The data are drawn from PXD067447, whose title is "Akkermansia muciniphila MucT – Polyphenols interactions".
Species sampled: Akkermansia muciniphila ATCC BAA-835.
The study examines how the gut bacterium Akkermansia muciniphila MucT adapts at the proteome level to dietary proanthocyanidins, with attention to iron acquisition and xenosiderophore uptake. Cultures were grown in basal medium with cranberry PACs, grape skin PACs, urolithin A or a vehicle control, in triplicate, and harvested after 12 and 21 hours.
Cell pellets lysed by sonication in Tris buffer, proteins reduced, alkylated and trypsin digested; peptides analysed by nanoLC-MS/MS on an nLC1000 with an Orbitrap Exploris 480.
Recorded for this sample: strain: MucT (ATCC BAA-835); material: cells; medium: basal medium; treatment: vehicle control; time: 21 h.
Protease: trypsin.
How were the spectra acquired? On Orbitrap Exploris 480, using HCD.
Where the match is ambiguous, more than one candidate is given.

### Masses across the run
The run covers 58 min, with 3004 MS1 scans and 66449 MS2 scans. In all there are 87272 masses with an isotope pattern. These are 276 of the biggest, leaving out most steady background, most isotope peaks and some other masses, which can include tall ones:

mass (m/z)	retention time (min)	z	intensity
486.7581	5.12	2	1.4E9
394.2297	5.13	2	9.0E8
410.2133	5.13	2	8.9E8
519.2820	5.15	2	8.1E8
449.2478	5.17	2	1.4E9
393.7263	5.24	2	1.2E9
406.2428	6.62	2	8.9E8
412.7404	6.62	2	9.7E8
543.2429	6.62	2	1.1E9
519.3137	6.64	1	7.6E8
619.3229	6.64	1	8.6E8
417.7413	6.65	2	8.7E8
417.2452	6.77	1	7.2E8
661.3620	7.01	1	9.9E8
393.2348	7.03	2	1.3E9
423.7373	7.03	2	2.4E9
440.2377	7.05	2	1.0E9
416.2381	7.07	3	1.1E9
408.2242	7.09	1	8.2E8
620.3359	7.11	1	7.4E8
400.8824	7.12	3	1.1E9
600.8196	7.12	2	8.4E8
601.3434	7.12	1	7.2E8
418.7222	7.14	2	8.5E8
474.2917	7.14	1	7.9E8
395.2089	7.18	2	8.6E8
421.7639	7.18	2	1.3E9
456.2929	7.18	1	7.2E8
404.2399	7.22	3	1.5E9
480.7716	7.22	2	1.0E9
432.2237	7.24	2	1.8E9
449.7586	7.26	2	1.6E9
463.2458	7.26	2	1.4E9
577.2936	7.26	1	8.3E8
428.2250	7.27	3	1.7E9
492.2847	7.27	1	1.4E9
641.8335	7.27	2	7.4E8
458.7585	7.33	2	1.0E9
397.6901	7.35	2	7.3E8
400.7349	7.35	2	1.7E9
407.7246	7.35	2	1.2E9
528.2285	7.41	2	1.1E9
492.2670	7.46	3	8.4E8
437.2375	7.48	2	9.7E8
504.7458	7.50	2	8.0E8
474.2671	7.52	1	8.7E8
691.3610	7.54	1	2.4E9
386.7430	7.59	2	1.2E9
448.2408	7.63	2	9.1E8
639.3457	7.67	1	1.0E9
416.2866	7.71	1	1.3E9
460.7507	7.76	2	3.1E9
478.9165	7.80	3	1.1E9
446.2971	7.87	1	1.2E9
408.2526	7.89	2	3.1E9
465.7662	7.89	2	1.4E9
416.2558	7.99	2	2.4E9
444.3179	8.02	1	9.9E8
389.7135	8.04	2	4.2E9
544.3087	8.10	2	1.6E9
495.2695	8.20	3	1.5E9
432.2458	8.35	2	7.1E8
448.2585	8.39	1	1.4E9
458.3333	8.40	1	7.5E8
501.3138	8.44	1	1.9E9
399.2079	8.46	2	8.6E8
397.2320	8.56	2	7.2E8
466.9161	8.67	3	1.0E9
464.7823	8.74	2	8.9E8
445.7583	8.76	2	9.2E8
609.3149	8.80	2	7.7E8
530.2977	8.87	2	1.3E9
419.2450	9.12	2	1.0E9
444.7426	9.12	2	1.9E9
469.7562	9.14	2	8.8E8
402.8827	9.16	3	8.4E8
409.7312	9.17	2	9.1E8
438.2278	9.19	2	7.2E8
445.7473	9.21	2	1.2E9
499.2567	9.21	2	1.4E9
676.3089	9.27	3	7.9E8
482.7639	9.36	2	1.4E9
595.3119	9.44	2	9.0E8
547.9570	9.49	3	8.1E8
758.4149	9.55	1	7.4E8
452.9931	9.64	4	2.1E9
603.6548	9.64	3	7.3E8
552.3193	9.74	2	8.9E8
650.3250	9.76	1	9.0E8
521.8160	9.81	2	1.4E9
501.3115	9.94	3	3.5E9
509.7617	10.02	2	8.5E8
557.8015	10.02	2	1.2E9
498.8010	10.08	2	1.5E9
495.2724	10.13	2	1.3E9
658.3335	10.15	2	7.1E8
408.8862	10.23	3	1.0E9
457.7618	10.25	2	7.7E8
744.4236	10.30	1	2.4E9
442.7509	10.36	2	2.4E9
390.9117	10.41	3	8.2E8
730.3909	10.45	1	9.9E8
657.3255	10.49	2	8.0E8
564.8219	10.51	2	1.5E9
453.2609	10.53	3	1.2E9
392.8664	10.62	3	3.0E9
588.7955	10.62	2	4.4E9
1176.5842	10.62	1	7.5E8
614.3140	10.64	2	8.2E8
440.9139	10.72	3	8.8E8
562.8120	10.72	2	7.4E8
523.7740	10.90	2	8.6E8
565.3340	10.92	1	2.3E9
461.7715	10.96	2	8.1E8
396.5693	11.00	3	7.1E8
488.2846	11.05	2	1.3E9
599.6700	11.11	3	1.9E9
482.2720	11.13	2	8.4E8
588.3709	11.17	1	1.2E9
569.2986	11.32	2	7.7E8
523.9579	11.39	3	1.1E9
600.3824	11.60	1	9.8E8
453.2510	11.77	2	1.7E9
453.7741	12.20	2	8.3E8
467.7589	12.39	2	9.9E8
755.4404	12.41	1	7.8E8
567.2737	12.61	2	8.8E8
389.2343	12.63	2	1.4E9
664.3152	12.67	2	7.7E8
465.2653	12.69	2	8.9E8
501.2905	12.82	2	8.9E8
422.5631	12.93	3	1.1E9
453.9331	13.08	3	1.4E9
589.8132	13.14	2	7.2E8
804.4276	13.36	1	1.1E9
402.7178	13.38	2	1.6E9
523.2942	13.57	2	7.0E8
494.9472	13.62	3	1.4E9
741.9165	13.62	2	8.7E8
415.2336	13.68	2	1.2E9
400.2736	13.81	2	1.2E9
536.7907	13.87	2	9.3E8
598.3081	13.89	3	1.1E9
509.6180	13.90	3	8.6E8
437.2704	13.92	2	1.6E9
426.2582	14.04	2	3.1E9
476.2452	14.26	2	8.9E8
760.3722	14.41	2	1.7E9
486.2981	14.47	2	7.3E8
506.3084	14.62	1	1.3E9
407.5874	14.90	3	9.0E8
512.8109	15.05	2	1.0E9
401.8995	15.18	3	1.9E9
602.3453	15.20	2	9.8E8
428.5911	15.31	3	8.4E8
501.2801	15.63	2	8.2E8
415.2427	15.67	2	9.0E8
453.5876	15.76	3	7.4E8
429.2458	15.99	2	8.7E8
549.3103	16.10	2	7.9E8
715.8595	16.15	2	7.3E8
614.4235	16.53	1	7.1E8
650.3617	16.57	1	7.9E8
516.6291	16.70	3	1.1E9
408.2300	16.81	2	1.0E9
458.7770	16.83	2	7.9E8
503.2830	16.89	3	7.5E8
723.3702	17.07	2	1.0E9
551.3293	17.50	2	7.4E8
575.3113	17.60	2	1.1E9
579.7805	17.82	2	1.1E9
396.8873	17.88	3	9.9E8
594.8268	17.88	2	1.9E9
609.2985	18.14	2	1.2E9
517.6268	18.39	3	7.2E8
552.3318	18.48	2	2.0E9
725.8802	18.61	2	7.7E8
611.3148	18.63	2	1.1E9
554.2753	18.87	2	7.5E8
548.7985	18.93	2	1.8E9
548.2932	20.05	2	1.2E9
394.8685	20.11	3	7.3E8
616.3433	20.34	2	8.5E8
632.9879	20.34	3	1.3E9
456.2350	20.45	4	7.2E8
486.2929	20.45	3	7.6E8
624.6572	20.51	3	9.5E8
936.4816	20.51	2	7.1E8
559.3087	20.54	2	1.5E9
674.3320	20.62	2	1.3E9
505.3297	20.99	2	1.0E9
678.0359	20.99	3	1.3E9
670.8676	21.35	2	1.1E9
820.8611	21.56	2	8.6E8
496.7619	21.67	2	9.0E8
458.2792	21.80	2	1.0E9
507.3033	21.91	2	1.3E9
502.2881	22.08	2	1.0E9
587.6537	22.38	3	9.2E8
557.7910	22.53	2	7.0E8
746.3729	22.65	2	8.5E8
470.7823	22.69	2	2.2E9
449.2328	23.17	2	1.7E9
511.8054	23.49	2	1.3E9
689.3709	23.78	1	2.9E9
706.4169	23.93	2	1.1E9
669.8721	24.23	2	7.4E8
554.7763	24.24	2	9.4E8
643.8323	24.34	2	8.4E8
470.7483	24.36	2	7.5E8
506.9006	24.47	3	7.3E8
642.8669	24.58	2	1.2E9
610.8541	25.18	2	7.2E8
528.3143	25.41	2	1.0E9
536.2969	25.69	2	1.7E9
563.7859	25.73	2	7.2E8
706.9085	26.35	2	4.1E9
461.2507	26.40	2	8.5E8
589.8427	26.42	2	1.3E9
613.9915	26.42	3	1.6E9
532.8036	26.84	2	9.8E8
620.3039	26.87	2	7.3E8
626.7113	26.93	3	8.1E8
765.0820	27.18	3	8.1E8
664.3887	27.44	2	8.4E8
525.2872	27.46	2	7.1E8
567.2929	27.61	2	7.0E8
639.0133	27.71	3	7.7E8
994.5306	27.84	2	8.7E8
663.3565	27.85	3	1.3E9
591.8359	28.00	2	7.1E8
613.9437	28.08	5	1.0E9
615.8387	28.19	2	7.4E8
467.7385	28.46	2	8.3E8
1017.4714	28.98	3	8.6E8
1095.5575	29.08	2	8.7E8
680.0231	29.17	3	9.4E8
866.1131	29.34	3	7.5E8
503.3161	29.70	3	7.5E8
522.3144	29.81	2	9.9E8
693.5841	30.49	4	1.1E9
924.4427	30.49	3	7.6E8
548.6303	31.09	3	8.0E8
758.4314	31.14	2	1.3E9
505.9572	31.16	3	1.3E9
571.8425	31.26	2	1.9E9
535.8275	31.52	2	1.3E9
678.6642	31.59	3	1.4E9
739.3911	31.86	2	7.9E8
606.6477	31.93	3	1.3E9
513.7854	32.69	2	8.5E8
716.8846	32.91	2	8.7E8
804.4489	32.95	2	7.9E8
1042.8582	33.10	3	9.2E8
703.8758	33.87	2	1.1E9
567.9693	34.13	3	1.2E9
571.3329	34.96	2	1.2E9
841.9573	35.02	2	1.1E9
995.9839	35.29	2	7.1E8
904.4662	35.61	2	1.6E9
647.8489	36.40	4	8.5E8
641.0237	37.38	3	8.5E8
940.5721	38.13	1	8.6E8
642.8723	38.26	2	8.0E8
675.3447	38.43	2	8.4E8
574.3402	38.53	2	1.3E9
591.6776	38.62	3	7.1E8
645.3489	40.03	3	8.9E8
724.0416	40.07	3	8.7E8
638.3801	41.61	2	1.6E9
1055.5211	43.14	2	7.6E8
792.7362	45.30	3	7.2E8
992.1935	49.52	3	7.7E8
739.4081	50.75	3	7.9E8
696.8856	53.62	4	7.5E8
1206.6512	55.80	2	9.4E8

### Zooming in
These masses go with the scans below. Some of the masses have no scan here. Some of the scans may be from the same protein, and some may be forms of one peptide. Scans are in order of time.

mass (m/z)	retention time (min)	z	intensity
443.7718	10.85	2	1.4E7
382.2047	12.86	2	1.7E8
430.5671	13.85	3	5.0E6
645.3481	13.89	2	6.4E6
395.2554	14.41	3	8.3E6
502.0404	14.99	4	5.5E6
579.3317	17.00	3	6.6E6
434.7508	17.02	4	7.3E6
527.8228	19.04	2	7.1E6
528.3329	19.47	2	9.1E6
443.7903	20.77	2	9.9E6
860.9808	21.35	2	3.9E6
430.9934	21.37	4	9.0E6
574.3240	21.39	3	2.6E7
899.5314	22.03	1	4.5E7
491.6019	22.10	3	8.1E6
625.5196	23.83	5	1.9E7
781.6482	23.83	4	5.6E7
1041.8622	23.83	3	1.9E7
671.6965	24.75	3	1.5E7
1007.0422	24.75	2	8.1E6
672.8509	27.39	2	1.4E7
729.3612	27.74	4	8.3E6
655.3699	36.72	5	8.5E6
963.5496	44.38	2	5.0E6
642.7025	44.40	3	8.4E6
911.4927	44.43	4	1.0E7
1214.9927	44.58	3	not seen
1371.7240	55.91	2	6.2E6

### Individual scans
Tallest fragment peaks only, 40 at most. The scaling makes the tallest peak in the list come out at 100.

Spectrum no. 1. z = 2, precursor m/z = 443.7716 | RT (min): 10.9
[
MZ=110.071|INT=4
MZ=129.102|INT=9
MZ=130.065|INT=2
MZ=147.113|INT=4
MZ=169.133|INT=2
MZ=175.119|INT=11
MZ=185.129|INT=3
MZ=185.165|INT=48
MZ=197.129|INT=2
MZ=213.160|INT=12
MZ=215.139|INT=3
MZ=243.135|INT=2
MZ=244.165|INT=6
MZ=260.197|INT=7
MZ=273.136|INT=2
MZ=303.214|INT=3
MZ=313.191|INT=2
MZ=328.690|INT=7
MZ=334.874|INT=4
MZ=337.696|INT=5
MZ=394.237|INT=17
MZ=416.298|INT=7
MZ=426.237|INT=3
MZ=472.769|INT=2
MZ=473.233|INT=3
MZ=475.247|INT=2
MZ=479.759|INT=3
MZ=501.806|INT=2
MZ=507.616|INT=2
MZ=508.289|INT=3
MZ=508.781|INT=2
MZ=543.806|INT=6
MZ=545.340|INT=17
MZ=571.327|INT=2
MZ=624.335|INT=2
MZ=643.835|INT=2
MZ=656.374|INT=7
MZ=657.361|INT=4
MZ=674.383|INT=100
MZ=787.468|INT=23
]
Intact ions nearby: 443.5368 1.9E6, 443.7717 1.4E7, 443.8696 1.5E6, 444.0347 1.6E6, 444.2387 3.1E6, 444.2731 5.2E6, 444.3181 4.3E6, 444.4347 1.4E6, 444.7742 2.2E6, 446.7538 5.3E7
Peak annotations: 175.119 -> y_1, 185.165 -> a_2, 213.160 -> b_2, 215.139 -> int IE-CO, 243.135 -> int IE, 303.214 -> y_2, 328.690 -> y_5-H2O²⁺, 337.696 -> y_5²⁺, 394.237 -> y_6²⁺, 416.298 -> y_3, 545.340 -> y_4, 656.374 -> y_5-H2O, 657.361 -> y_5-NH3, 674.383 -> y_5, 787.468 -> y_6
Proposed sequence: VIEELKR (prob. 0.99)

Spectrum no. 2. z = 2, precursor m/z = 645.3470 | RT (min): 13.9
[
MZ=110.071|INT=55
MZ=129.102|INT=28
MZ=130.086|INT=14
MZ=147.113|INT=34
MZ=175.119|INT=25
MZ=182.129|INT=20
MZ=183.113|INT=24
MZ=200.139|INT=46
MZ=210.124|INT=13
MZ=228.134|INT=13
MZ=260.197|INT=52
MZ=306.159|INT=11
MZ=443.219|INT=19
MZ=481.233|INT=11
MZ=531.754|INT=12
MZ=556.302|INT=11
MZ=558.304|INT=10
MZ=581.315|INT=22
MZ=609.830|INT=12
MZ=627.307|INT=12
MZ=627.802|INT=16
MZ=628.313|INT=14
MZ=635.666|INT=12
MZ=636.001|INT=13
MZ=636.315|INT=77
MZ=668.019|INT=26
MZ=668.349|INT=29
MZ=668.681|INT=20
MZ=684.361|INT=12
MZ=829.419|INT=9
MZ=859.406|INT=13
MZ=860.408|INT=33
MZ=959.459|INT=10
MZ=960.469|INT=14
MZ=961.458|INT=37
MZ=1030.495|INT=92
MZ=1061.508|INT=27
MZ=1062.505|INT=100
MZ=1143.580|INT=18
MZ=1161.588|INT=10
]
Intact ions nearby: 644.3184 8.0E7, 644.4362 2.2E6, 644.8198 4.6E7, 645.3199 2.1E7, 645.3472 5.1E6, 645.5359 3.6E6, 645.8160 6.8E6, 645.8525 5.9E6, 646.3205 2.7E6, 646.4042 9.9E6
Peak annotations: 129.102 -> y_1-H2O, 130.086 -> y_1-NH3, 147.113 -> y_1, 260.197 -> y_2, 581.315 -> y_10²⁺, 609.830 -> y_11²⁺, 1030.495 -> b_10, 1143.580 -> b_11
Proposed sequence: AGPYSRPVSDLK (prob. 0.90)

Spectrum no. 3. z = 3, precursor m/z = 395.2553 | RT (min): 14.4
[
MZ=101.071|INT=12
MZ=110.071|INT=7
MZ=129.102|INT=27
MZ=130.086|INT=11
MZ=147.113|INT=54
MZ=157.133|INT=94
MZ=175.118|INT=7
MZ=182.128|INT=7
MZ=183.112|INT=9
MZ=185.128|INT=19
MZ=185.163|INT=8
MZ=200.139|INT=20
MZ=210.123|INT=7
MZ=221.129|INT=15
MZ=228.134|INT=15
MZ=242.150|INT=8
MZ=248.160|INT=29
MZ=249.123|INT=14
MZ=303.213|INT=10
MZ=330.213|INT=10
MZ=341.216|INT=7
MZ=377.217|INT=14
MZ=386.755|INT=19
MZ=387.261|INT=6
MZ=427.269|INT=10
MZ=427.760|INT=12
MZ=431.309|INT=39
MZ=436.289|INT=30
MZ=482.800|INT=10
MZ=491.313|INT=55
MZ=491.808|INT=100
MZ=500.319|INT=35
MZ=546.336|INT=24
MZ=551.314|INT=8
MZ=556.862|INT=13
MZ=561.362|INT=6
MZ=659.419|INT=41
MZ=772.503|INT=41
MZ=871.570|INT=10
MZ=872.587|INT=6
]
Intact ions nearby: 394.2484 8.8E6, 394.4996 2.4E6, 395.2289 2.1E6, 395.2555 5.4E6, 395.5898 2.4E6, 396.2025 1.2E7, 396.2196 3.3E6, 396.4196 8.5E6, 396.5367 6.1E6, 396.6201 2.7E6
Peak annotations: 101.071 -> imm Q, 129.102 -> y_1-H2O, 130.086 -> y_1-NH3, 147.113 -> y_1, 157.133 -> a_2, 185.128 -> b_2, 200.139 -> int QV-CO, 228.134 -> int QV, 242.150 -> int LQ, 303.213 -> y_2, 330.213 -> y_5²⁺, 341.216 -> int LQV, 386.755 -> y_6²⁺, 431.309 -> y_3, 436.289 -> y_7²⁺, 491.313 -> y_8-H2O²⁺, 491.808 -> y_8-NH3²⁺, 500.319 -> y_8²⁺, 546.336 -> y_4, 556.862 -> y_9²⁺, 659.419 -> y_5, 772.503 -> y_6, 871.570 -> y_7
Proposed sequence: ALQVILDKRK (prob. 0.99)

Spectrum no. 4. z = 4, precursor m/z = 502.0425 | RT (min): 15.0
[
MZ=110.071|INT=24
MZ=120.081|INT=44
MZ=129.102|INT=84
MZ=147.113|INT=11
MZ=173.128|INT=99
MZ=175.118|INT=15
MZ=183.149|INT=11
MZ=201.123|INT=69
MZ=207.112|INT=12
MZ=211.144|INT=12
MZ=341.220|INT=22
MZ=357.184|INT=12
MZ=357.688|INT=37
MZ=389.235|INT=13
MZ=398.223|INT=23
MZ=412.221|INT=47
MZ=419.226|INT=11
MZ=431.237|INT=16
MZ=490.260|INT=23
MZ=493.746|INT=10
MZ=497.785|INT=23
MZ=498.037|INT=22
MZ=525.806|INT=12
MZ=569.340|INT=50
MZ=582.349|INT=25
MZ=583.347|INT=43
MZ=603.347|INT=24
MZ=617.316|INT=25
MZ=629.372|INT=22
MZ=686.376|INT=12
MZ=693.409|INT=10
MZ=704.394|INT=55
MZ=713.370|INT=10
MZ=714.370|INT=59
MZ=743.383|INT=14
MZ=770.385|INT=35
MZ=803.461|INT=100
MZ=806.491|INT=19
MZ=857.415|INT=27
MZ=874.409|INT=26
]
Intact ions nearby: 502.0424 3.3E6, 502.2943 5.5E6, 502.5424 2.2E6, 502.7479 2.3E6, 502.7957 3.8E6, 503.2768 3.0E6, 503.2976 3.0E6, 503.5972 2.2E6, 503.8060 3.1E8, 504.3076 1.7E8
Peak annotations: 175.118 -> y_1, 357.688 -> y_5²⁺, 389.235 -> y_9³⁺, 412.221 -> b_7-NH3²⁺, 431.237 -> y_3, 497.785 -> prec-NH3⁴⁺, 498.037 -> prec-NH3⁴⁺ M+1, 525.806 -> b_9²⁺, 582.349 -> b_10²⁺, 583.347 -> y_9²⁺, 617.316 -> y_4, 629.372 -> b_5, 714.370 -> y_5
Proposed sequence: KRTDKPNPLLKPWQQR (prob. 0.99)
Likely interfering peptide: TVVTLASQGK [z=2] - 147.113 -> y_1, 201.123 -> b_2, 419.226 -> y_4, 490.260 -> y_5, 603.347 -> y_6, 704.394 -> y_7, 803.461 -> y_8

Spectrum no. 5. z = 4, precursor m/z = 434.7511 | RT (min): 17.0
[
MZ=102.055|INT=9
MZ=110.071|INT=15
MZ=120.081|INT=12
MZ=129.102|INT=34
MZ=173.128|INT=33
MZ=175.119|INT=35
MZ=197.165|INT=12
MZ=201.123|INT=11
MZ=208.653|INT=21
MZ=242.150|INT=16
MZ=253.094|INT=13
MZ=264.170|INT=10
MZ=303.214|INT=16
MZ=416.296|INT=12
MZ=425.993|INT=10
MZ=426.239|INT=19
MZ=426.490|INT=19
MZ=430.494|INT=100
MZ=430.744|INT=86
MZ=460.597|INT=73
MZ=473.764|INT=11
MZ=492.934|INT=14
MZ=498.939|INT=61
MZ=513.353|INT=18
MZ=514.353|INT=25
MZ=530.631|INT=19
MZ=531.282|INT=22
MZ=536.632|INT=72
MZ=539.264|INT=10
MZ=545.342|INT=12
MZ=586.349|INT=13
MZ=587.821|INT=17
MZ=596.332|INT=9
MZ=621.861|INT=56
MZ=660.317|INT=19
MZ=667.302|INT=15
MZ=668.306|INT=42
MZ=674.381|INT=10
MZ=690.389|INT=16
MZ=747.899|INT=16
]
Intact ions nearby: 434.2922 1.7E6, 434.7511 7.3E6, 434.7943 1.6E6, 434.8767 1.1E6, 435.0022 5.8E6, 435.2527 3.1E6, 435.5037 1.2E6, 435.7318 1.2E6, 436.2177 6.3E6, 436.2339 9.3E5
Against scan 1, the neutral mass is about 849.45 Da heavier. Recurring here: that scan's y_1, y_2, y_3, y_4 and y_5.
Peak annotations: 102.055 -> imm E, 110.071 -> imm H, 175.119 -> y_1, 208.653 -> y_3²⁺, 253.094 -> int DH, 264.170 -> y_4-H2O²⁺, 303.214 -> y_2, 416.296 -> y_3, 430.494 -> prec-NH3⁴⁺, 430.744 -> prec-NH3⁴⁺ M+1, 460.597 -> y_11³⁺, 498.939 -> y_12³⁺, 536.632 -> y_13³⁺, 545.342 -> y_4, 586.349 -> y_9²⁺, 587.821 -> b_10-NH3²⁺, 596.332 -> b_10²⁺, 621.861 -> y_10²⁺, 674.381 -> y_5, 690.389 -> y_11²⁺, 747.899 -> y_12²⁺
Proposed sequence: KIDHAERVIEELKR (prob. 0.99)

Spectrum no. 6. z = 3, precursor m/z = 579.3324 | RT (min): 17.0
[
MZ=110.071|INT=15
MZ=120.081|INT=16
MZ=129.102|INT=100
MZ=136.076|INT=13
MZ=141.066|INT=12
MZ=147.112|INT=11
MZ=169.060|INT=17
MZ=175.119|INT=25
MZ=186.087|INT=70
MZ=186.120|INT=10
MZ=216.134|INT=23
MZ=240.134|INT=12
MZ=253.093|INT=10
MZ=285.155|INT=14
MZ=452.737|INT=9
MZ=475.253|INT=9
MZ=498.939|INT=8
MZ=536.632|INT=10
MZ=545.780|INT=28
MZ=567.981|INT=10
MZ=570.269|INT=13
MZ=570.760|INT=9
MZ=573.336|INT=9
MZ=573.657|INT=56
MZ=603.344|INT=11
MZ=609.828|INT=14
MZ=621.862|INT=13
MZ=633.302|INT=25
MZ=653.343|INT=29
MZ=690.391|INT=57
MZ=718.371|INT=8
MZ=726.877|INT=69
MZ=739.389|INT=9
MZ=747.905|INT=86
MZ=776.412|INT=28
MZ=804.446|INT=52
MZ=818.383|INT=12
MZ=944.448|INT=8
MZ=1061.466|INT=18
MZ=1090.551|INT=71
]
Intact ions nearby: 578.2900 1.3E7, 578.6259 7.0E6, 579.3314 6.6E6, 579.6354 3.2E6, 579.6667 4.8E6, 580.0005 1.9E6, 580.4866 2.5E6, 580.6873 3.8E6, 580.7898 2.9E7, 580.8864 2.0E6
The same neutral mass as scan 5, at another charge and at about the same time. Shared peaks include scan 5's y_1, y_10²⁺, y_11²⁺, y_12²⁺, y_12³⁺ and y_13³⁺.
Peak annotations: 110.071 -> imm H, 175.119 -> y_1, 498.939 -> y_12³⁺, 536.632 -> y_13³⁺, 573.657 -> prec-NH3³⁺, 621.862 -> y_10²⁺, 690.391 -> y_11²⁺, 739.389 -> y_12-NH3²⁺, 747.905 -> y_12²⁺, 804.446 -> y_13²⁺
Proposed sequence: KIDHAERVIEELKR (prob. 0.90)
Likely interfering peptide: ANVFSKPDFQKEAQK [z=3] - 147.112 -> y_1, 186.087 -> b_2, 285.155 -> b_3, 475.253 -> y_4, 603.344 -> y_5, 1090.551 -> y_9

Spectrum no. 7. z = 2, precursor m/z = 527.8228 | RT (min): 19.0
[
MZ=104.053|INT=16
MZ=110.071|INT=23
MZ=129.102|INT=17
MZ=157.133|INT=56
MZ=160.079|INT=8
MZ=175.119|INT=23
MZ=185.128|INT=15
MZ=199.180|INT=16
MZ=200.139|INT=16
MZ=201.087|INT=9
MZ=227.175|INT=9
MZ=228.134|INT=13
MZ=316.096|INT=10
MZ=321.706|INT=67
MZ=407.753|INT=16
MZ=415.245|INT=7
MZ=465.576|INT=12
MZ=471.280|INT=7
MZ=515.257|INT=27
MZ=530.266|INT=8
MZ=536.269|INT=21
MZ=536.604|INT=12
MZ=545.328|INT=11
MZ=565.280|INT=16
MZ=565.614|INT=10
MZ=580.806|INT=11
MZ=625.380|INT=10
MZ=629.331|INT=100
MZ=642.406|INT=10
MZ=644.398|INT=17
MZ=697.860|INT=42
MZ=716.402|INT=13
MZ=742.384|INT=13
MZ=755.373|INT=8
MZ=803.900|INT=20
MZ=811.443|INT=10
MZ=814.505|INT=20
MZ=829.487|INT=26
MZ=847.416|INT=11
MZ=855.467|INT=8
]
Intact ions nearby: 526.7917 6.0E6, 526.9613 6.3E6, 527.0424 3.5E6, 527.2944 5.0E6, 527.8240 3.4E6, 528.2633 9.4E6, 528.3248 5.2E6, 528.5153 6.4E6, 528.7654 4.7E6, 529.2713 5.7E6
Peak annotations: 175.119 -> y_1, 199.180 -> a_2, 227.175 -> b_2, 321.706 -> y_5²⁺, 471.280 -> y_8²⁺, 625.380 -> y_5-NH3, 642.406 -> y_5, 811.443 -> y_7-NH3
Proposed sequence: LLADPTRLR (prob. 0.95)

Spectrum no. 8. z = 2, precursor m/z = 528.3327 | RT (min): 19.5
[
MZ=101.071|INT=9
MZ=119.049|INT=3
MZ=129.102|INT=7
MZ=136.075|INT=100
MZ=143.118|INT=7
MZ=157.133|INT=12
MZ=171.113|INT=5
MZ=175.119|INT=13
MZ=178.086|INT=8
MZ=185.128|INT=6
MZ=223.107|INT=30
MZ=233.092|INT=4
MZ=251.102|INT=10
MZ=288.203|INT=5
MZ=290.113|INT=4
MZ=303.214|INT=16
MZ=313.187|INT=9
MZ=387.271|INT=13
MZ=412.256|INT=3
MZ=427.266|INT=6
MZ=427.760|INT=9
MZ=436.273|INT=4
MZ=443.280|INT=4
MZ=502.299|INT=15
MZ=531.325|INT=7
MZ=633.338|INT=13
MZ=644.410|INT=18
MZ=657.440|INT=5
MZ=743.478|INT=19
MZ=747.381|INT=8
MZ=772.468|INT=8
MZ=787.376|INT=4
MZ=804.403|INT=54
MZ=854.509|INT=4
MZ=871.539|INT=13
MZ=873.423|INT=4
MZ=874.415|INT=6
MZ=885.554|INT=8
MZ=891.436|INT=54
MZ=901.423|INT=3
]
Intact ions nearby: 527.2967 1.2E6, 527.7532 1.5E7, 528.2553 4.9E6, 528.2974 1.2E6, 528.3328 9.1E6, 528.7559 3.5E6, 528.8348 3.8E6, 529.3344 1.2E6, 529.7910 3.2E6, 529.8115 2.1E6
Compared with scan 3, this peptide measures about 128.09 Da lighter. Shared peaks include scan 3's b_2. Moved by the same mass: that scan's y_2 to 175.119 (y_1 here), y_3 to 303.214 (y_2 here), y_5 to 531.325 (y_4 here), y_6 to 644.410 (y_5 here), y_7 to 743.478 (y_6 here).
Peak annotations: 101.071 -> imm Q, 157.133 -> a_2, 175.119 -> y_1, 185.128 -> b_2, 303.214 -> y_2, 313.187 -> b_3, 412.256 -> b_4, 427.266 -> y_7-H2O²⁺, 427.760 -> y_7-NH3²⁺, 436.273 -> y_7²⁺, 531.325 -> y_4, 644.410 -> y_5, 743.478 -> y_6, 854.509 -> y_7-NH3, 871.539 -> y_7
Proposed sequence: ALQVILDKR (prob. 0.95)
Likely interfering peptide: YSGNMDVIR [z=2] - 251.102 -> b_2, 288.203 -> y_2, 387.271 -> y_3, 502.299 -> y_4, 633.338 -> y_5, 747.381 -> y_6, 804.403 -> y_7, 891.436 -> y_8

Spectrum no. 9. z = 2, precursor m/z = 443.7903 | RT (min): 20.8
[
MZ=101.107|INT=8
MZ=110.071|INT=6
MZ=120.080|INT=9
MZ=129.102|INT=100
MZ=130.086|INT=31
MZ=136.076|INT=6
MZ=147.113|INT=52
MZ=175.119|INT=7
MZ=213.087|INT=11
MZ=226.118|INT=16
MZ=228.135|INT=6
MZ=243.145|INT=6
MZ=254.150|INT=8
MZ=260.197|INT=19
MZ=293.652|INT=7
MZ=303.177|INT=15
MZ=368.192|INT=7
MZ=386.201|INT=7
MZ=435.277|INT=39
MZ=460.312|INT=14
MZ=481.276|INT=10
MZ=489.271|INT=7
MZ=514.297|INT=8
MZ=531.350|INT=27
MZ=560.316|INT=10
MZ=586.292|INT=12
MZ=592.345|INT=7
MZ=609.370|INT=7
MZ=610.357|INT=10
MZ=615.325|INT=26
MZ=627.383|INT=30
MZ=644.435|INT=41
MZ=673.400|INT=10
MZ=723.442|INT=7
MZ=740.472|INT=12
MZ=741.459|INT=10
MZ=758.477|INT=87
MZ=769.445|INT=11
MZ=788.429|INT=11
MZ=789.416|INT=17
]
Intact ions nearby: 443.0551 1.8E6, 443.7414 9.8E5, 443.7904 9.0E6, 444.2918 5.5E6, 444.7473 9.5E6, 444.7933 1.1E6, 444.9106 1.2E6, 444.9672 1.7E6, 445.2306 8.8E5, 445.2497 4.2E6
Peak annotations: 101.107 -> a_1, 129.102 -> y_1-H2O, 130.086 -> y_1-NH3, 147.113 -> y_1, 226.118 -> b_2-NH3, 228.135 -> int NL, 243.145 -> b_2, 260.197 -> y_2, 386.201 -> int NLAS, 435.277 -> prec-NH3²⁺, 460.312 -> y_4, 514.297 -> b_5, 531.350 -> y_5, 609.370 -> b_6-H2O, 610.357 -> b_6-NH3, 627.383 -> b_6, 644.435 -> y_6, 723.442 -> b_7-NH3, 740.472 -> b_7, 758.477 -> y_7
Proposed sequence: KNLASLLK (prob. 0.99)

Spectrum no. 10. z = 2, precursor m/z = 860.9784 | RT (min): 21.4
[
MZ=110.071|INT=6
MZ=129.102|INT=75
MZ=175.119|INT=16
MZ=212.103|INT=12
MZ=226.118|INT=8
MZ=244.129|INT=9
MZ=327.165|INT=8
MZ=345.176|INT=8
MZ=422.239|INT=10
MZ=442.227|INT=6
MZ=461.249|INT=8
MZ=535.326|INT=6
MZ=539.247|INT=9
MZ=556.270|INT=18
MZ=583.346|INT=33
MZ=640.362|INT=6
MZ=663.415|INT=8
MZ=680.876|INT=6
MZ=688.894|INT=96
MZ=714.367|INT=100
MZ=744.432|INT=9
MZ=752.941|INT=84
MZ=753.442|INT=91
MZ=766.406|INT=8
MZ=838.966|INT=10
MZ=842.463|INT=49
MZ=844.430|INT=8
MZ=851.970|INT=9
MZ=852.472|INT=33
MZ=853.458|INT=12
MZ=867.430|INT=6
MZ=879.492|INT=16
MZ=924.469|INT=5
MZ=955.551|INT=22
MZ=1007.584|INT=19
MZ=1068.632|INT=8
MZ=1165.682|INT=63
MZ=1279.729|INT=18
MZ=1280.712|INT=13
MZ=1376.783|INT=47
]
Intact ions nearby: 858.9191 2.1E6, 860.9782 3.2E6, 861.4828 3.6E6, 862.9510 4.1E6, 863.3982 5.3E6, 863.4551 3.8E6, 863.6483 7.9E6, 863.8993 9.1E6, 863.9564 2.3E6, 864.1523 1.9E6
Compared with scan 4, this peptide measures about 284.20 Da lighter. The peaks in common include that scan's y_1, y_5 and y_9²⁺. Moved by the same mass: that scan's b_5 to 345.176 (b_3 here).
Peak annotations: 175.119 -> y_1, 212.103 -> int PN, 244.129 -> int DK, 327.165 -> b_3-H2O, 345.176 -> b_3, 422.239 -> int PNPL, 442.227 -> b_4, 535.326 -> int PNPLL, 539.247 -> b_5-NH3, 556.270 -> b_5, 583.346 -> y_9²⁺, 640.362 -> y_10²⁺, 663.415 -> int PNPLLK, 688.894 -> y_11²⁺, 714.367 -> y_5, 744.432 -> y_12-NH3²⁺, 752.941 -> y_12²⁺, 753.442 -> y_12²⁺ M+1, 766.406 -> b_7, 842.463 -> y_6, 851.970 -> prec-H2O²⁺, 852.472 -> prec-NH3²⁺, 879.492 -> b_8, 955.551 -> y_7, 1007.584 -> b_9, 1068.632 -> y_8, 1165.682 -> y_9, 1279.729 -> y_10, 1376.783 -> y_11
Proposed sequence: TDKPNPLLKPWQQR (prob. 0.99)

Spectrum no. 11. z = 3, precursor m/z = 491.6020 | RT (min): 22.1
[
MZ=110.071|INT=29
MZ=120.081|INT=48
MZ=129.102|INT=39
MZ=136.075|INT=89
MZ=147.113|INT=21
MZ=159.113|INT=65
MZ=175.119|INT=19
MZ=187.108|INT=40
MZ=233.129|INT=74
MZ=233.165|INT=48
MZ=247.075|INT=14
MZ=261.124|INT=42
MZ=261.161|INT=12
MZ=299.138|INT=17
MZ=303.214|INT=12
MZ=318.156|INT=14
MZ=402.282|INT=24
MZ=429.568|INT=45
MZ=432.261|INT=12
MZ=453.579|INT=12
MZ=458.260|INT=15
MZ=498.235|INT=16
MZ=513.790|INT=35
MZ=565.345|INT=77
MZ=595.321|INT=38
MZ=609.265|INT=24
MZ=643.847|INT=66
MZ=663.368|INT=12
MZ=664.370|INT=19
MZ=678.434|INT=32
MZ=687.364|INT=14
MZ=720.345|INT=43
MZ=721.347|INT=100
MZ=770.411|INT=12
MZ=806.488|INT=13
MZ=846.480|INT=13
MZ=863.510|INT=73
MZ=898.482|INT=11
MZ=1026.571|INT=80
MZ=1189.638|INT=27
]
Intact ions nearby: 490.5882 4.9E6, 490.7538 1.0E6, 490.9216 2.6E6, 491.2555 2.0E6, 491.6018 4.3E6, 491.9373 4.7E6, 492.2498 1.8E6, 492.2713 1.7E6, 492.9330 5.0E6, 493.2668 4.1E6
Peak annotations: 129.102 -> y_1-H2O, 136.075 -> imm Y, 147.113 -> y_1, 159.113 -> a_2, 187.108 -> b_2, 233.129 -> int PY-CO, 261.124 -> int PY, 303.214 -> y_2, 402.282 -> y_3, 429.568 -> y_10³⁺, 432.261 -> y_7²⁺, 513.790 -> y_8²⁺, 565.345 -> y_4, 595.321 -> y_9²⁺, 609.265 -> int PYYGQ, 643.847 -> y_10²⁺, 678.434 -> y_5, 687.364 -> y_11²⁺, 806.488 -> y_6, 846.480 -> y_7-NH3, 863.510 -> y_7, 1026.571 -> y_8, 1189.638 -> y_9
Proposed sequence: VSPYYGQIYVRK (prob. 0.99)

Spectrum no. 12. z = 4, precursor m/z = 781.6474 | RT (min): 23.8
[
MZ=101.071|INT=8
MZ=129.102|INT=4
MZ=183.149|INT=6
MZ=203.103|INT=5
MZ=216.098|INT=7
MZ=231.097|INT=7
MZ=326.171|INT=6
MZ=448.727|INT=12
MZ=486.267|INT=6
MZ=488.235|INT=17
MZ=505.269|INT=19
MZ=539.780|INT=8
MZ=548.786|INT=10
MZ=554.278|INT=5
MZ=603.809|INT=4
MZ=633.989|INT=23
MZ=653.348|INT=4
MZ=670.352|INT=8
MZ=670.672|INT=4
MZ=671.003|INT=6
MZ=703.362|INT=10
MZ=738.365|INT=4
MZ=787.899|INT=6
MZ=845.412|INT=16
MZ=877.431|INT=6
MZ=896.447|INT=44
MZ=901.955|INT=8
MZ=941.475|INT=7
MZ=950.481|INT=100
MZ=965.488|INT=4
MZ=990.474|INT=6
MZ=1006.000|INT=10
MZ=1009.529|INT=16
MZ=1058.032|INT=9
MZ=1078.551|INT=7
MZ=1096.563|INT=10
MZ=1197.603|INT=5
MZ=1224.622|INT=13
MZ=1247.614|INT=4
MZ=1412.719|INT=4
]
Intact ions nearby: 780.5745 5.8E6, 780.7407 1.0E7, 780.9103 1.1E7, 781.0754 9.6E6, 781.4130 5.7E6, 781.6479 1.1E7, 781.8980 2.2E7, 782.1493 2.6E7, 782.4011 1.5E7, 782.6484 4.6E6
Peak annotations: 101.071 -> imm Q, 129.102 -> y_1-H2O, 203.103 -> a_2, 216.098 -> int SQ, 231.097 -> b_2, 326.171 -> int PID, 448.727 -> b_8²⁺, 486.267 -> b_4, 488.235 -> y_4, 505.269 -> b_9²⁺, 539.780 -> b_10-H2O²⁺, 548.786 -> b_10²⁺, 554.278 -> int PIDVE, 603.809 -> b_11-H2O²⁺, 633.989 -> y_17³⁺, 653.348 -> int PIDVEV, 670.352 -> b_6, 703.362 -> y_6, 738.365 -> y_13²⁺, 787.899 -> y_14²⁺, 845.412 -> y_15²⁺, 896.447 -> b_8, 901.955 -> y_16²⁺, 941.475 -> y_17-H2O²⁺, 950.481 -> y_17²⁺, 990.474 -> y_9, 1006.000 -> y_18-NH3²⁺, 1009.529 -> b_9, 1058.032 -> y_19²⁺, 1078.551 -> b_10-H2O, 1096.563 -> b_10, 1224.622 -> b_11, 1247.614 -> y_11
Proposed sequence: TEVRPSPELSQPIDVEVEKTADSKPEDK (prob. 0.99)

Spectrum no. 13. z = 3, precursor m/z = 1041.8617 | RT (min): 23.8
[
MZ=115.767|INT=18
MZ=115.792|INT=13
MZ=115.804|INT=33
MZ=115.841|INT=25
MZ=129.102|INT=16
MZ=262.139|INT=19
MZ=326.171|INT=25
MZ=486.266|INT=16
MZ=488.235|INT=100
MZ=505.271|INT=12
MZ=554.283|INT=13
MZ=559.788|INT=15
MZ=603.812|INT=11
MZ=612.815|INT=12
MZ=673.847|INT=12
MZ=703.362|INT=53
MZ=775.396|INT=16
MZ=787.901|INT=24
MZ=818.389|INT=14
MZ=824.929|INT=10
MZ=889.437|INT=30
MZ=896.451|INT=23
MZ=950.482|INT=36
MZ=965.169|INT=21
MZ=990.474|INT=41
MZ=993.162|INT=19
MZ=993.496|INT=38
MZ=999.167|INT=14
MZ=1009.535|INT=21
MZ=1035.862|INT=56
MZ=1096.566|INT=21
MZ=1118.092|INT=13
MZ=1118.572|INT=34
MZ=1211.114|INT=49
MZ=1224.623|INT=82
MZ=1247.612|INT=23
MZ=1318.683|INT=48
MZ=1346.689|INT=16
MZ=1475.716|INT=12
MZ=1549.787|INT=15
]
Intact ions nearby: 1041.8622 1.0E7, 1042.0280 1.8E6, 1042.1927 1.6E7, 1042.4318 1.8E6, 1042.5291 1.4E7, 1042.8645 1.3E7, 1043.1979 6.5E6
The same neutral mass as scan 12, at another charge and at about the same time. Shared peaks include scan 12's b_10, b_11, y_4, y_6, y_9, y_11, y_14²⁺ and y_17²⁺.
Peak annotations: 129.102 -> y_1-H2O, 262.139 -> y_2, 326.171 -> int PID, 486.266 -> b_4, 488.235 -> y_4, 505.271 -> b_9²⁺, 554.283 -> int PIDVE, 559.788 -> y_10²⁺, 603.812 -> b_11-H2O²⁺, 612.815 -> b_11²⁺, 673.847 -> y_12²⁺, 703.362 -> y_6, 775.396 -> b_14²⁺, 787.901 -> y_14²⁺, 818.389 -> y_7, 824.929 -> b_15²⁺, 889.437 -> y_8, 896.451 -> b_8, 950.482 -> y_17²⁺, 965.169 -> y_26³⁺, 990.474 -> y_9, 1009.535 -> b_9, 1035.862 -> prec-H2O³⁺, 1096.566 -> b_10, 1118.092 -> b_20²⁺, 1118.572 -> y_10, 1211.114 -> b_22²⁺, 1224.623 -> b_11, 1247.612 -> y_11, 1318.683 -> b_24²⁺, 1346.689 -> y_12, 1475.716 -> y_13, 1549.787 -> b_14
Proposed sequence: TEVRPSPELSQPIDVEVEKTADSKPEDK (prob. 0.99)

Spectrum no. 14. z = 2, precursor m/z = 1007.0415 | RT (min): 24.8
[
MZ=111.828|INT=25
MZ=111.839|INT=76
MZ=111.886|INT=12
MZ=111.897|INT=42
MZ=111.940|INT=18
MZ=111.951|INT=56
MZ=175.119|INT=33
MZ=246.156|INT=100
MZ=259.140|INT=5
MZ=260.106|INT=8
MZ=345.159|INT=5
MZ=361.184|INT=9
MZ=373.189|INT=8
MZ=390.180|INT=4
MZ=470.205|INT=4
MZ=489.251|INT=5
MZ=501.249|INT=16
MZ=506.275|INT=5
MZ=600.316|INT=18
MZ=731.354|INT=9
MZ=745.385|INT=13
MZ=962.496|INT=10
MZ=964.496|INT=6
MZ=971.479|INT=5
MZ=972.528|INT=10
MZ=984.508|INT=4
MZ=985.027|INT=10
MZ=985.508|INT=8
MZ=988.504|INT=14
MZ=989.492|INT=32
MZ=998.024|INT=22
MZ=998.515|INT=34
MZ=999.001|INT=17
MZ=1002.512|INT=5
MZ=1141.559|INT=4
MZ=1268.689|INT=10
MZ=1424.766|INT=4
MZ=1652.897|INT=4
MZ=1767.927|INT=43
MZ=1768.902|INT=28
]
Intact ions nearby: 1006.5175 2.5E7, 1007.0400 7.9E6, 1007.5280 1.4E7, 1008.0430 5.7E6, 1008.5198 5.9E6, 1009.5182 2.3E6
Peak annotations: 175.119 -> y_1, 246.156 -> y_2, 361.184 -> y_3, 745.385 -> y_7, 998.024 -> prec-H2O²⁺, 1141.559 -> y_10-NH3, 1268.689 -> b_11, 1652.897 -> b_15, 1767.927 -> b_16
Proposed sequence: ISTQLAQLRQEGVVEDAR (prob. 0.90)

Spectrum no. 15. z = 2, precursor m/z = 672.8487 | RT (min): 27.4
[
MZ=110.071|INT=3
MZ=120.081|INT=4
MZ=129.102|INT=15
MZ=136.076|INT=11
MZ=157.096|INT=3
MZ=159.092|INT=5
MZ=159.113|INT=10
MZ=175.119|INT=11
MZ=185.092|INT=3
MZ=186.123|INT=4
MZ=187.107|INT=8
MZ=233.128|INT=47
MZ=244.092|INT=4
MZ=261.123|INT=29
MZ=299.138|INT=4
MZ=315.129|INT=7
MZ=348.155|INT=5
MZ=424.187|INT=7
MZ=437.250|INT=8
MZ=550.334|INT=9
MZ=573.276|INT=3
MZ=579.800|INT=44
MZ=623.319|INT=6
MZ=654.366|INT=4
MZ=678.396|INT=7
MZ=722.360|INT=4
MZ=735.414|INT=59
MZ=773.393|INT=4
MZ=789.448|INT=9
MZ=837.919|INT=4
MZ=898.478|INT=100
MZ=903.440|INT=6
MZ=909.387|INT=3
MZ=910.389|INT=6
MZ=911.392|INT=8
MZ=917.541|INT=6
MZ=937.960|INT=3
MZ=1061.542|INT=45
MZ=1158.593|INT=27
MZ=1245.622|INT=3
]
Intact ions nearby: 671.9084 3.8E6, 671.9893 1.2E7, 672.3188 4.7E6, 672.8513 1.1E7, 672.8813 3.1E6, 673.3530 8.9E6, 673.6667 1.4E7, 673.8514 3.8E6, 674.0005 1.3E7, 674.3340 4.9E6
Against scan 11, this peptide measures about 128.10 Da lighter. Shared peaks include that scan's b_2. Shifted by that mass: scan 11's y_4 to 437.250 (y_3 here), y_5 to 550.334 (y_4 here), y_6 to 678.396 (y_5 here), y_7 to 735.414 (y_6 here), y_8 to 898.478 (y_7 here).
Peak annotations: 136.076 -> imm Y, 157.096 -> int SP-CO, 159.113 -> a_2, 175.119 -> y_1, 185.092 -> int SP, 187.107 -> b_2, 233.128 -> int PY-CO, 261.123 -> int PY, 348.155 -> int SPY, 424.187 -> int PYY, 437.250 -> y_3, 550.334 -> y_4, 579.800 -> y_9²⁺, 623.319 -> y_10²⁺, 678.396 -> y_5, 735.414 -> y_6, 898.478 -> y_7, 1061.542 -> y_8, 1158.593 -> y_9, 1245.622 -> y_10
Proposed sequence: VSPYYGQIYVR (prob. 0.99)

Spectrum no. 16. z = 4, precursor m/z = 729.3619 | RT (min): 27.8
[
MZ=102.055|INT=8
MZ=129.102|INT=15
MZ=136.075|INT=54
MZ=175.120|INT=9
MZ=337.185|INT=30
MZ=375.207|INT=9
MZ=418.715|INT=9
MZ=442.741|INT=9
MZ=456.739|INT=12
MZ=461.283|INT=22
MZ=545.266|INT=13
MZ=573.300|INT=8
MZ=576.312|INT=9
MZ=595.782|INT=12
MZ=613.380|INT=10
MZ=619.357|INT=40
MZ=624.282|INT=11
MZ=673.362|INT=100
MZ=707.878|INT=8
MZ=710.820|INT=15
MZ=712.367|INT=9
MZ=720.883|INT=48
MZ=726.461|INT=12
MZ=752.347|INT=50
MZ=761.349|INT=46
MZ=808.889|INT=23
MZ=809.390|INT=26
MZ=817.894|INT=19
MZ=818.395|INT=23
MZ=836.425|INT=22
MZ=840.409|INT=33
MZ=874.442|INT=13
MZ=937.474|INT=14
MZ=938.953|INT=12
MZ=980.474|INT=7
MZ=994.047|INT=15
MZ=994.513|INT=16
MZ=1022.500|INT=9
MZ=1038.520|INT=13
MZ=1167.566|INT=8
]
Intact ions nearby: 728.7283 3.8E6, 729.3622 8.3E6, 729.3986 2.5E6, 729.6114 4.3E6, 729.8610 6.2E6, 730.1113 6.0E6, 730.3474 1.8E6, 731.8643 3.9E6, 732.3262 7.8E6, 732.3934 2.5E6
Peak annotations: 102.055 -> imm E, 129.102 -> y_1-H2O, 136.075 -> imm Y, 337.185 -> y_6²⁺, 375.207 -> b_6²⁺, 418.715 -> y_7²⁺, 456.739 -> b_7²⁺, 461.283 -> y_4, 576.312 -> y_5, 595.782 -> b_9²⁺, 673.362 -> y_6, 710.820 -> b_11²⁺, 752.347 -> b_12-H2O²⁺, 761.349 -> b_12²⁺, 808.889 -> b_13-H2O²⁺, 809.390 -> b_13-NH3²⁺, 817.894 -> b_13²⁺, 818.395 -> b_13²⁺ M+1, 836.425 -> y_7, 874.442 -> b_14²⁺, 937.474 -> y_8, 938.953 -> b_15²⁺, 980.474 -> b_16-H2O²⁺, 1038.520 -> y_9, 1167.566 -> y_10
Proposed sequence: LLDRHNYYDTETILETTYPDTGRK (prob. 0.99)

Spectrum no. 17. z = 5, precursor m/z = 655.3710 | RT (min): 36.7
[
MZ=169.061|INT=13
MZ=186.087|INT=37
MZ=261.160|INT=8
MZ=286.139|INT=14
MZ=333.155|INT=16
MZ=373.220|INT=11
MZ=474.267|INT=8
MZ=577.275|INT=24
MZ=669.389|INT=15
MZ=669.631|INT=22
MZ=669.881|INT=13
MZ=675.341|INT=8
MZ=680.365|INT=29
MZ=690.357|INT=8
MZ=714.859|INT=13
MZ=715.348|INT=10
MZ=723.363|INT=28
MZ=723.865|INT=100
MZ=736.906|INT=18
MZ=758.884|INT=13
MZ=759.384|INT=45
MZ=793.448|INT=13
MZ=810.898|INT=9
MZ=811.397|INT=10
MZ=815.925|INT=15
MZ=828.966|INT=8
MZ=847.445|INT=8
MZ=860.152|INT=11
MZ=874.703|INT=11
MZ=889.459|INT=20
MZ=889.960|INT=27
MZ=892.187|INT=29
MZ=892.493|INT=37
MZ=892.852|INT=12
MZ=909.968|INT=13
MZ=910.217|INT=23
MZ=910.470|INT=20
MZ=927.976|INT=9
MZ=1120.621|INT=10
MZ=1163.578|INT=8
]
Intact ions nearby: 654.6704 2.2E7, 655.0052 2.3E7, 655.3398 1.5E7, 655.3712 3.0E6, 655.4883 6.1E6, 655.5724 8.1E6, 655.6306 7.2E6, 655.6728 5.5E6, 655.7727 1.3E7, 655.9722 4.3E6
Peak annotations: 286.139 -> b_3, 680.365 -> y_12²⁺, 736.906 -> y_13²⁺, 793.448 -> y_14²⁺, 828.966 -> y_15²⁺, 892.493 -> b_18-NH3²⁺
Proposed sequence: LGDIEAPPIKPGTVDLALLSQALHHAQKPSR (prob. 0.60)

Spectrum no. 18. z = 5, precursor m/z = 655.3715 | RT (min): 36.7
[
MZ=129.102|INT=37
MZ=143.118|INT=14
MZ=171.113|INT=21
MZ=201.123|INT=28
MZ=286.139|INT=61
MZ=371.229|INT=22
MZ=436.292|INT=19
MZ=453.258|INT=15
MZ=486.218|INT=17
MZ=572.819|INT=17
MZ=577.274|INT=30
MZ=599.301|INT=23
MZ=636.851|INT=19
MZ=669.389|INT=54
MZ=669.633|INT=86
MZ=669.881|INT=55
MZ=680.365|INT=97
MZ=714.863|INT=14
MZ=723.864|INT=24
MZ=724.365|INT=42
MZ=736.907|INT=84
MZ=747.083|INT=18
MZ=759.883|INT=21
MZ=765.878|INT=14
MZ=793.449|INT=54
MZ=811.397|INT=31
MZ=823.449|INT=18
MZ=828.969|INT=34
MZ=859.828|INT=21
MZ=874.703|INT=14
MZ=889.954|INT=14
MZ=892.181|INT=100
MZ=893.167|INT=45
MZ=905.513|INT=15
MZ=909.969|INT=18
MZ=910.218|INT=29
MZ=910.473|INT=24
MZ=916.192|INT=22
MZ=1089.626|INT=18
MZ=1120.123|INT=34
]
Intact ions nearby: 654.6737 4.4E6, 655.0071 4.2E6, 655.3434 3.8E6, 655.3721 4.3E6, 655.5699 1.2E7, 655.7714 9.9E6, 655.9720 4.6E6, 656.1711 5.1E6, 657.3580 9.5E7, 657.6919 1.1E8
Peak annotations: 143.118 -> a_2, 171.113 -> b_2, 201.123 -> int TV, 286.139 -> b_3, 436.292 -> int PPIK, 572.819 -> y_10²⁺, 599.301 -> b_6, 636.851 -> y_11²⁺, 680.365 -> y_12²⁺, 736.907 -> y_13²⁺, 747.083 -> y_21³⁺, 793.449 -> y_14²⁺, 823.449 -> y_7, 828.969 -> y_15²⁺, 859.828 -> y_24³⁺, 892.181 -> y_25³⁺, 1120.123 -> y_21²⁺
Proposed sequence: LGDIEAPPIKPGTVDLALLSQALHHAQKPSR (prob. 0.90)

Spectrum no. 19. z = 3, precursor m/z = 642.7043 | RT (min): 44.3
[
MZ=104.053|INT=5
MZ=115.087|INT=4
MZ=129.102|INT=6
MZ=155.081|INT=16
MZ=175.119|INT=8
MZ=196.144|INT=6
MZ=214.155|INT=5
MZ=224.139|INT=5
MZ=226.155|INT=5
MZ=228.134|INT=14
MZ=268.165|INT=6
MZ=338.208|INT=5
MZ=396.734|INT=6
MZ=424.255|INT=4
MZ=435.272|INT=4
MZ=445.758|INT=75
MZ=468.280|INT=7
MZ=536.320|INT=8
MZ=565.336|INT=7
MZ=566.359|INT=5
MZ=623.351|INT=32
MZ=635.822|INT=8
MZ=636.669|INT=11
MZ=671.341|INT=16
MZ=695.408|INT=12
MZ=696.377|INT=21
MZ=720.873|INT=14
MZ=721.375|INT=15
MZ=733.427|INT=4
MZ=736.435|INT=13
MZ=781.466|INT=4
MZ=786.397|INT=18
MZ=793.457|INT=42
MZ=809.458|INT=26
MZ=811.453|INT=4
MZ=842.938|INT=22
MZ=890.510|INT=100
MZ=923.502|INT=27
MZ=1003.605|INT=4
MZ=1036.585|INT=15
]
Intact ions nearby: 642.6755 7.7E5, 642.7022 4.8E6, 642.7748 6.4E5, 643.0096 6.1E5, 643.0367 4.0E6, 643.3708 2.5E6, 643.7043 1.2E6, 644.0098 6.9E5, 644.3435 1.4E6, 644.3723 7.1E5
Peak annotations: 104.053 -> imm M, 155.081 -> int PG, 175.119 -> y_1, 226.155 -> int PK, 228.134 -> b_2, 268.165 -> int LPG, 396.734 -> b_7²⁺, 435.272 -> y_3, 445.758 -> y_8²⁺, 468.280 -> int PKLE, 536.320 -> y_4, 565.336 -> int PKLEP, 623.351 -> y_5, 695.408 -> b_6, 696.377 -> int PKLEPM, 736.435 -> y_6, 793.457 -> y_7, 890.510 -> y_8, 923.502 -> b_8, 1036.585 -> b_9
Proposed sequence: LNPKLEPMLPGLSTLFR (prob. 0.99)

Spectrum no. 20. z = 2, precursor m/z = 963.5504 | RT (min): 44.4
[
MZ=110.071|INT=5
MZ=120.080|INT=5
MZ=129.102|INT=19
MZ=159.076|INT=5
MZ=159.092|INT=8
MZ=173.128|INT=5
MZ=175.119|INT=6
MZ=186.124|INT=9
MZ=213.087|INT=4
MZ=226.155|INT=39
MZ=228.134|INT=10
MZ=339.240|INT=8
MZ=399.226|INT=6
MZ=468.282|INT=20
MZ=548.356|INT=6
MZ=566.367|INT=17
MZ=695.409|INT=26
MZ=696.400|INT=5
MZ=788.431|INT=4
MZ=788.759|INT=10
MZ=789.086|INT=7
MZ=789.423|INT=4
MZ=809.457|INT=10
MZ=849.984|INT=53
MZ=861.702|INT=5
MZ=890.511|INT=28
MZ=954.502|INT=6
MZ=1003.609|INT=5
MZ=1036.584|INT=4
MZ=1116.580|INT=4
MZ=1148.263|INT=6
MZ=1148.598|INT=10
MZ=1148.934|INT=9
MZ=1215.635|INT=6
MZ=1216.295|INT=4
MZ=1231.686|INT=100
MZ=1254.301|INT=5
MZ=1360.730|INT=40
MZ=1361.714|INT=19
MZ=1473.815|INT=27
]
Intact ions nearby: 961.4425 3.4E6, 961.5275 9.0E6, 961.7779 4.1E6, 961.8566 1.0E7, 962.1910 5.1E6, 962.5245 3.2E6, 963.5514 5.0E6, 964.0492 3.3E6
The same neutral mass as scan 19, at another charge and at about the same time. The peaks in common include scan 19's b_2, b_6, b_9, y_1 and y_8.
Peak annotations: 120.080 -> imm F, 175.119 -> y_1, 226.155 -> int PK, 228.134 -> b_2, 339.240 -> int PKL, 468.282 -> int PKLE, 548.356 -> b_5-H2O, 566.367 -> b_5, 695.409 -> b_6, 849.984 -> y_15²⁺, 890.511 -> y_8, 1036.584 -> b_9, 1231.686 -> y_11, 1360.730 -> y_12, 1473.815 -> y_13
Proposed sequence: LNPKLEPMLPGLSTLFR (prob. 0.90)

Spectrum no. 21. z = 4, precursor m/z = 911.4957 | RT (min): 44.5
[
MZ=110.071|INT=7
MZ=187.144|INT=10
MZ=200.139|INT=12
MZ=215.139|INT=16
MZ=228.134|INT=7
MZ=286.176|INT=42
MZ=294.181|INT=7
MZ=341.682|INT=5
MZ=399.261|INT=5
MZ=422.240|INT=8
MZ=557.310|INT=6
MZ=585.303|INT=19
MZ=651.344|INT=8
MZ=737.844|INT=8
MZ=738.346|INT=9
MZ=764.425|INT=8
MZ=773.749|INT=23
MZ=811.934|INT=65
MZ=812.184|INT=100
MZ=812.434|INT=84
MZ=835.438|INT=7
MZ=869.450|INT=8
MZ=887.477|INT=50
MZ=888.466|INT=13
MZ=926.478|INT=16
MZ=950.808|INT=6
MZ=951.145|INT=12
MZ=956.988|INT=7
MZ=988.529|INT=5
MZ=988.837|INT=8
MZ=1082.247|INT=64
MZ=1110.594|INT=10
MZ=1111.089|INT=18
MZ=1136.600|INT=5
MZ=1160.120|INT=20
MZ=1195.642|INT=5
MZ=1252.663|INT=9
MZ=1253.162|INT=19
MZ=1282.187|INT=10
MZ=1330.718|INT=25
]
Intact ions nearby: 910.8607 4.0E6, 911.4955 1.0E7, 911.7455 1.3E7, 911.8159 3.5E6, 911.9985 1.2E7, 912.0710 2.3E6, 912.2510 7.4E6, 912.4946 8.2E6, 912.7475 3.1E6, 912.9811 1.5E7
Peak annotations: 110.071 -> imm H, 187.144 -> a_2, 215.139 -> b_2, 286.176 -> b_3, 294.181 -> int PPV, 399.261 -> b_4, 422.240 -> int PPVQ, 585.303 -> int PPVQY, 651.344 -> y_5, 764.425 -> y_6, 773.749 -> y_21³⁺, 887.477 -> y_24³⁺, 956.988 -> y_17²⁺, 1082.247 -> y_29³⁺, 1160.120 -> y_21²⁺, 1282.187 -> y_23²⁺, 1330.718 -> y_24²⁺
Proposed sequence: TIALPPVQYPPFPPVLPTRPAEGAMTHIYELAR (prob. 0.90)

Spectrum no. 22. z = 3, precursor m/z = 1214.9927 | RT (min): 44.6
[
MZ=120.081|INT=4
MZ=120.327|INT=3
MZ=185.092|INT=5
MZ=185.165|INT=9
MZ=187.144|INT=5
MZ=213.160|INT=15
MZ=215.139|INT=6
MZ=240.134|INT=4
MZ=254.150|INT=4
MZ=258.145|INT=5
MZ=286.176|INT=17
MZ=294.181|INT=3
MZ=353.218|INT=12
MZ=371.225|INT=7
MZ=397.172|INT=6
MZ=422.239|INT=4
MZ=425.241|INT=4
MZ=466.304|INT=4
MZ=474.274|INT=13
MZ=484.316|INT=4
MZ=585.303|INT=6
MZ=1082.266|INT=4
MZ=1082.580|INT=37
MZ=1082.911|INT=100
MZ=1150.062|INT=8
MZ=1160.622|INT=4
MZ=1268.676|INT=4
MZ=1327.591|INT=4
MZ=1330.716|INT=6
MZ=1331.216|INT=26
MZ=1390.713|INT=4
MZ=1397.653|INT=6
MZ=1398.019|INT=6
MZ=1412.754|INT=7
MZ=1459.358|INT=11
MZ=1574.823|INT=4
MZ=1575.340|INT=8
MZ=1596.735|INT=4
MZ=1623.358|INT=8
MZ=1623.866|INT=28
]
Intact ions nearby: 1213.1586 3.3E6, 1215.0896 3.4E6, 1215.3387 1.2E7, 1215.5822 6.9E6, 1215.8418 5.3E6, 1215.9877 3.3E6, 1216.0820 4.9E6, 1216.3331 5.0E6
The same neutral mass as scan 21, at another charge and at about the same time. Shared peaks include that scan's b_2, b_3 and y_24²⁺.
Peak annotations: 120.081 -> imm F, 187.144 -> a_2, 215.139 -> b_2, 286.176 -> b_3, 1160.622 -> b_11-NH3, 1330.716 -> y_24²⁺
Proposed sequence: TIALPPVQYPPFPPVLPTRPAEGAMTHIYELAR (prob. 0.60)

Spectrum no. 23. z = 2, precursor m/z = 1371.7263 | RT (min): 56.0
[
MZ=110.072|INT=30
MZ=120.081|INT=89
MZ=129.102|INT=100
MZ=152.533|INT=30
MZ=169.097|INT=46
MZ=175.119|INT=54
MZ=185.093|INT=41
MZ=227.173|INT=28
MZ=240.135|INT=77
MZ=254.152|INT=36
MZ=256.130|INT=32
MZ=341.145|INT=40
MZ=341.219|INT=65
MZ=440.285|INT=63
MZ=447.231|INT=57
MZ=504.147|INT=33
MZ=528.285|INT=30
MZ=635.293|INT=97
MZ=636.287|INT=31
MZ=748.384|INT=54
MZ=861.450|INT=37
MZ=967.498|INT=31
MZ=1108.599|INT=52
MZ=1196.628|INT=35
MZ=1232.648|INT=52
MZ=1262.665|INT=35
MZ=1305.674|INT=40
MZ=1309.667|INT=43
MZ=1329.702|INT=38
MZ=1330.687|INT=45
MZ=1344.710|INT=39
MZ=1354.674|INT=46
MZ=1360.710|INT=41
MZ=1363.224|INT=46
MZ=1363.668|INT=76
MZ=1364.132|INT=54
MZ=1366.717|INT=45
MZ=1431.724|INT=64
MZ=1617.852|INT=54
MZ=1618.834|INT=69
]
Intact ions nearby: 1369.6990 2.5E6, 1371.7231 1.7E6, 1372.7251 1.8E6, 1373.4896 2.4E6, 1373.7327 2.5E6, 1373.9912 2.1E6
Peak annotations: 175.119 -> y_1, 227.173 -> b_2, 341.219 -> b_3, 440.285 -> b_4, 447.231 -> y_4, 635.293 -> y_6, 748.384 -> y_7, 861.450 -> y_8, 1108.599 -> b_10-NH3, 1360.710 -> y_12, 1363.224 -> prec-NH3²⁺, 1431.724 -> y_13, 1617.852 -> y_15
Proposed sequence: IINVLNEESLSVAELQEILGMGQSR (prob. 0.90)

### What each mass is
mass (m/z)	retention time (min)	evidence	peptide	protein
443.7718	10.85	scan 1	VIEELKR	Uncharacterized protein (B2UMZ7)
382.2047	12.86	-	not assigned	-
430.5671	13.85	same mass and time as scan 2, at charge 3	AGPYSRPVSDLK	Uncharacterized protein (B2UMZ7)
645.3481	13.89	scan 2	AGPYSRPVSDLK	Uncharacterized protein (B2UMZ7)
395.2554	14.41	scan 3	ALQVILDKRK	Transcriptional regulator, ArsR family (B2UR08)
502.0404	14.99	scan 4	KRTDKPNPLLKPWQQR	Uncharacterized protein (B2UMZ7)
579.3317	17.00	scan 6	KIDHAERVIEELKR	Uncharacterized protein (B2UMZ7)
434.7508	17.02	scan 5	KIDHAERVIEELKR	Uncharacterized protein (B2UMZ7)
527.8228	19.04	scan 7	LLADPTRLR	Transcriptional regulator, ArsR family (B2UR08)
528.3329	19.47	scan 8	ALQVILDKR	Transcriptional regulator, ArsR family (B2UR08)
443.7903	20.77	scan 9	KNLASLLK	Uncharacterized protein (B2UMZ7)
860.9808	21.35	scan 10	TDKPNPLLKPWQQR	Uncharacterized protein (B2UMZ7)
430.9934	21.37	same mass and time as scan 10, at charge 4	TDKPNPLLKPWQQR	Uncharacterized protein (B2UMZ7)
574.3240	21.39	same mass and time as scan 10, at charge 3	TDKPNPLLKPWQQR	Uncharacterized protein (B2UMZ7)
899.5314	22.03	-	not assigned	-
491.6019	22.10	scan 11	VSPYYGQIYVRK	Uncharacterized protein (B2UMZ7)
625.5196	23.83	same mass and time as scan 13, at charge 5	TEVRPSPELSQPIDVEVEKTADSKPEDK	tatA
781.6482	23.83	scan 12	TEVRPSPELSQPIDVEVEKTADSKPEDK	tatA
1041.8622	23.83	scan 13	TEVRPSPELSQPIDVEVEKTADSKPEDK	tatA
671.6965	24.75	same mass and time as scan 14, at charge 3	ISTQLAQLRQEGVVEDAR	Transcriptional regulator, ArsR family (B2UR08)
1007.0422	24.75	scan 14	ISTQLAQLRQEGVVEDAR	Transcriptional regulator, ArsR family (B2UR08)
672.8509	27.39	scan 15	VSPYYGQIYVR	Uncharacterized protein (B2UMZ7)
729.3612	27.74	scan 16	LLDRHNYYDTETILETTYPDTGRK	Uncharacterized protein (B2UMZ7)
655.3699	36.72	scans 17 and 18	LGDIEAPPIKPGTVDLALLSQALHHAQKPSR	Transcriptional regulator, ArsR family (B2UR08)
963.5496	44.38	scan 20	LNPKLEPMLPGLSTLFR	Uncharacterized protein (B2UMZ7)
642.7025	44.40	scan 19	LNPKLEPMLPGLSTLFR	Uncharacterized protein (B2UMZ7)
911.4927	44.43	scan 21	TIALPPVQYPPFPPVLPTRPAEGAMTHIYELAR	Uncharacterized protein (B2UMZ7)
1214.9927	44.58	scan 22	TIALPPVQYPPFPPVLPTRPAEGAMTHIYELAR (uncertain)	Uncharacterized protein (B2UMZ7), if the peptide is right
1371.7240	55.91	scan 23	IINVLNEESLSVAELQEILGMGQSR	Transcriptional regulator, ArsR family (B2UR08)

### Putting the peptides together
- Scans 1, 2, 4, 5, 6, 9, 10, 11, 15, 16, 19, 20 and 21: 11 peptides of Uncharacterized protein (Amuc_0364, B2UMZ7). These scans cover residues 98-130, 179-195, 199-210, 216-247, 290-305, 327-340 and 410-421 of its 526 residues. Scan 22 may belong here too.
- Scans 3, 7, 8, 14, 18 and 23: 6 peptides of Transcriptional regulator, ArsR family (Amuc_1067, B2UR08). These scans cover residues 10-61, 96-105 and 195-225 of its 305 residues. Scan 17 may belong here too.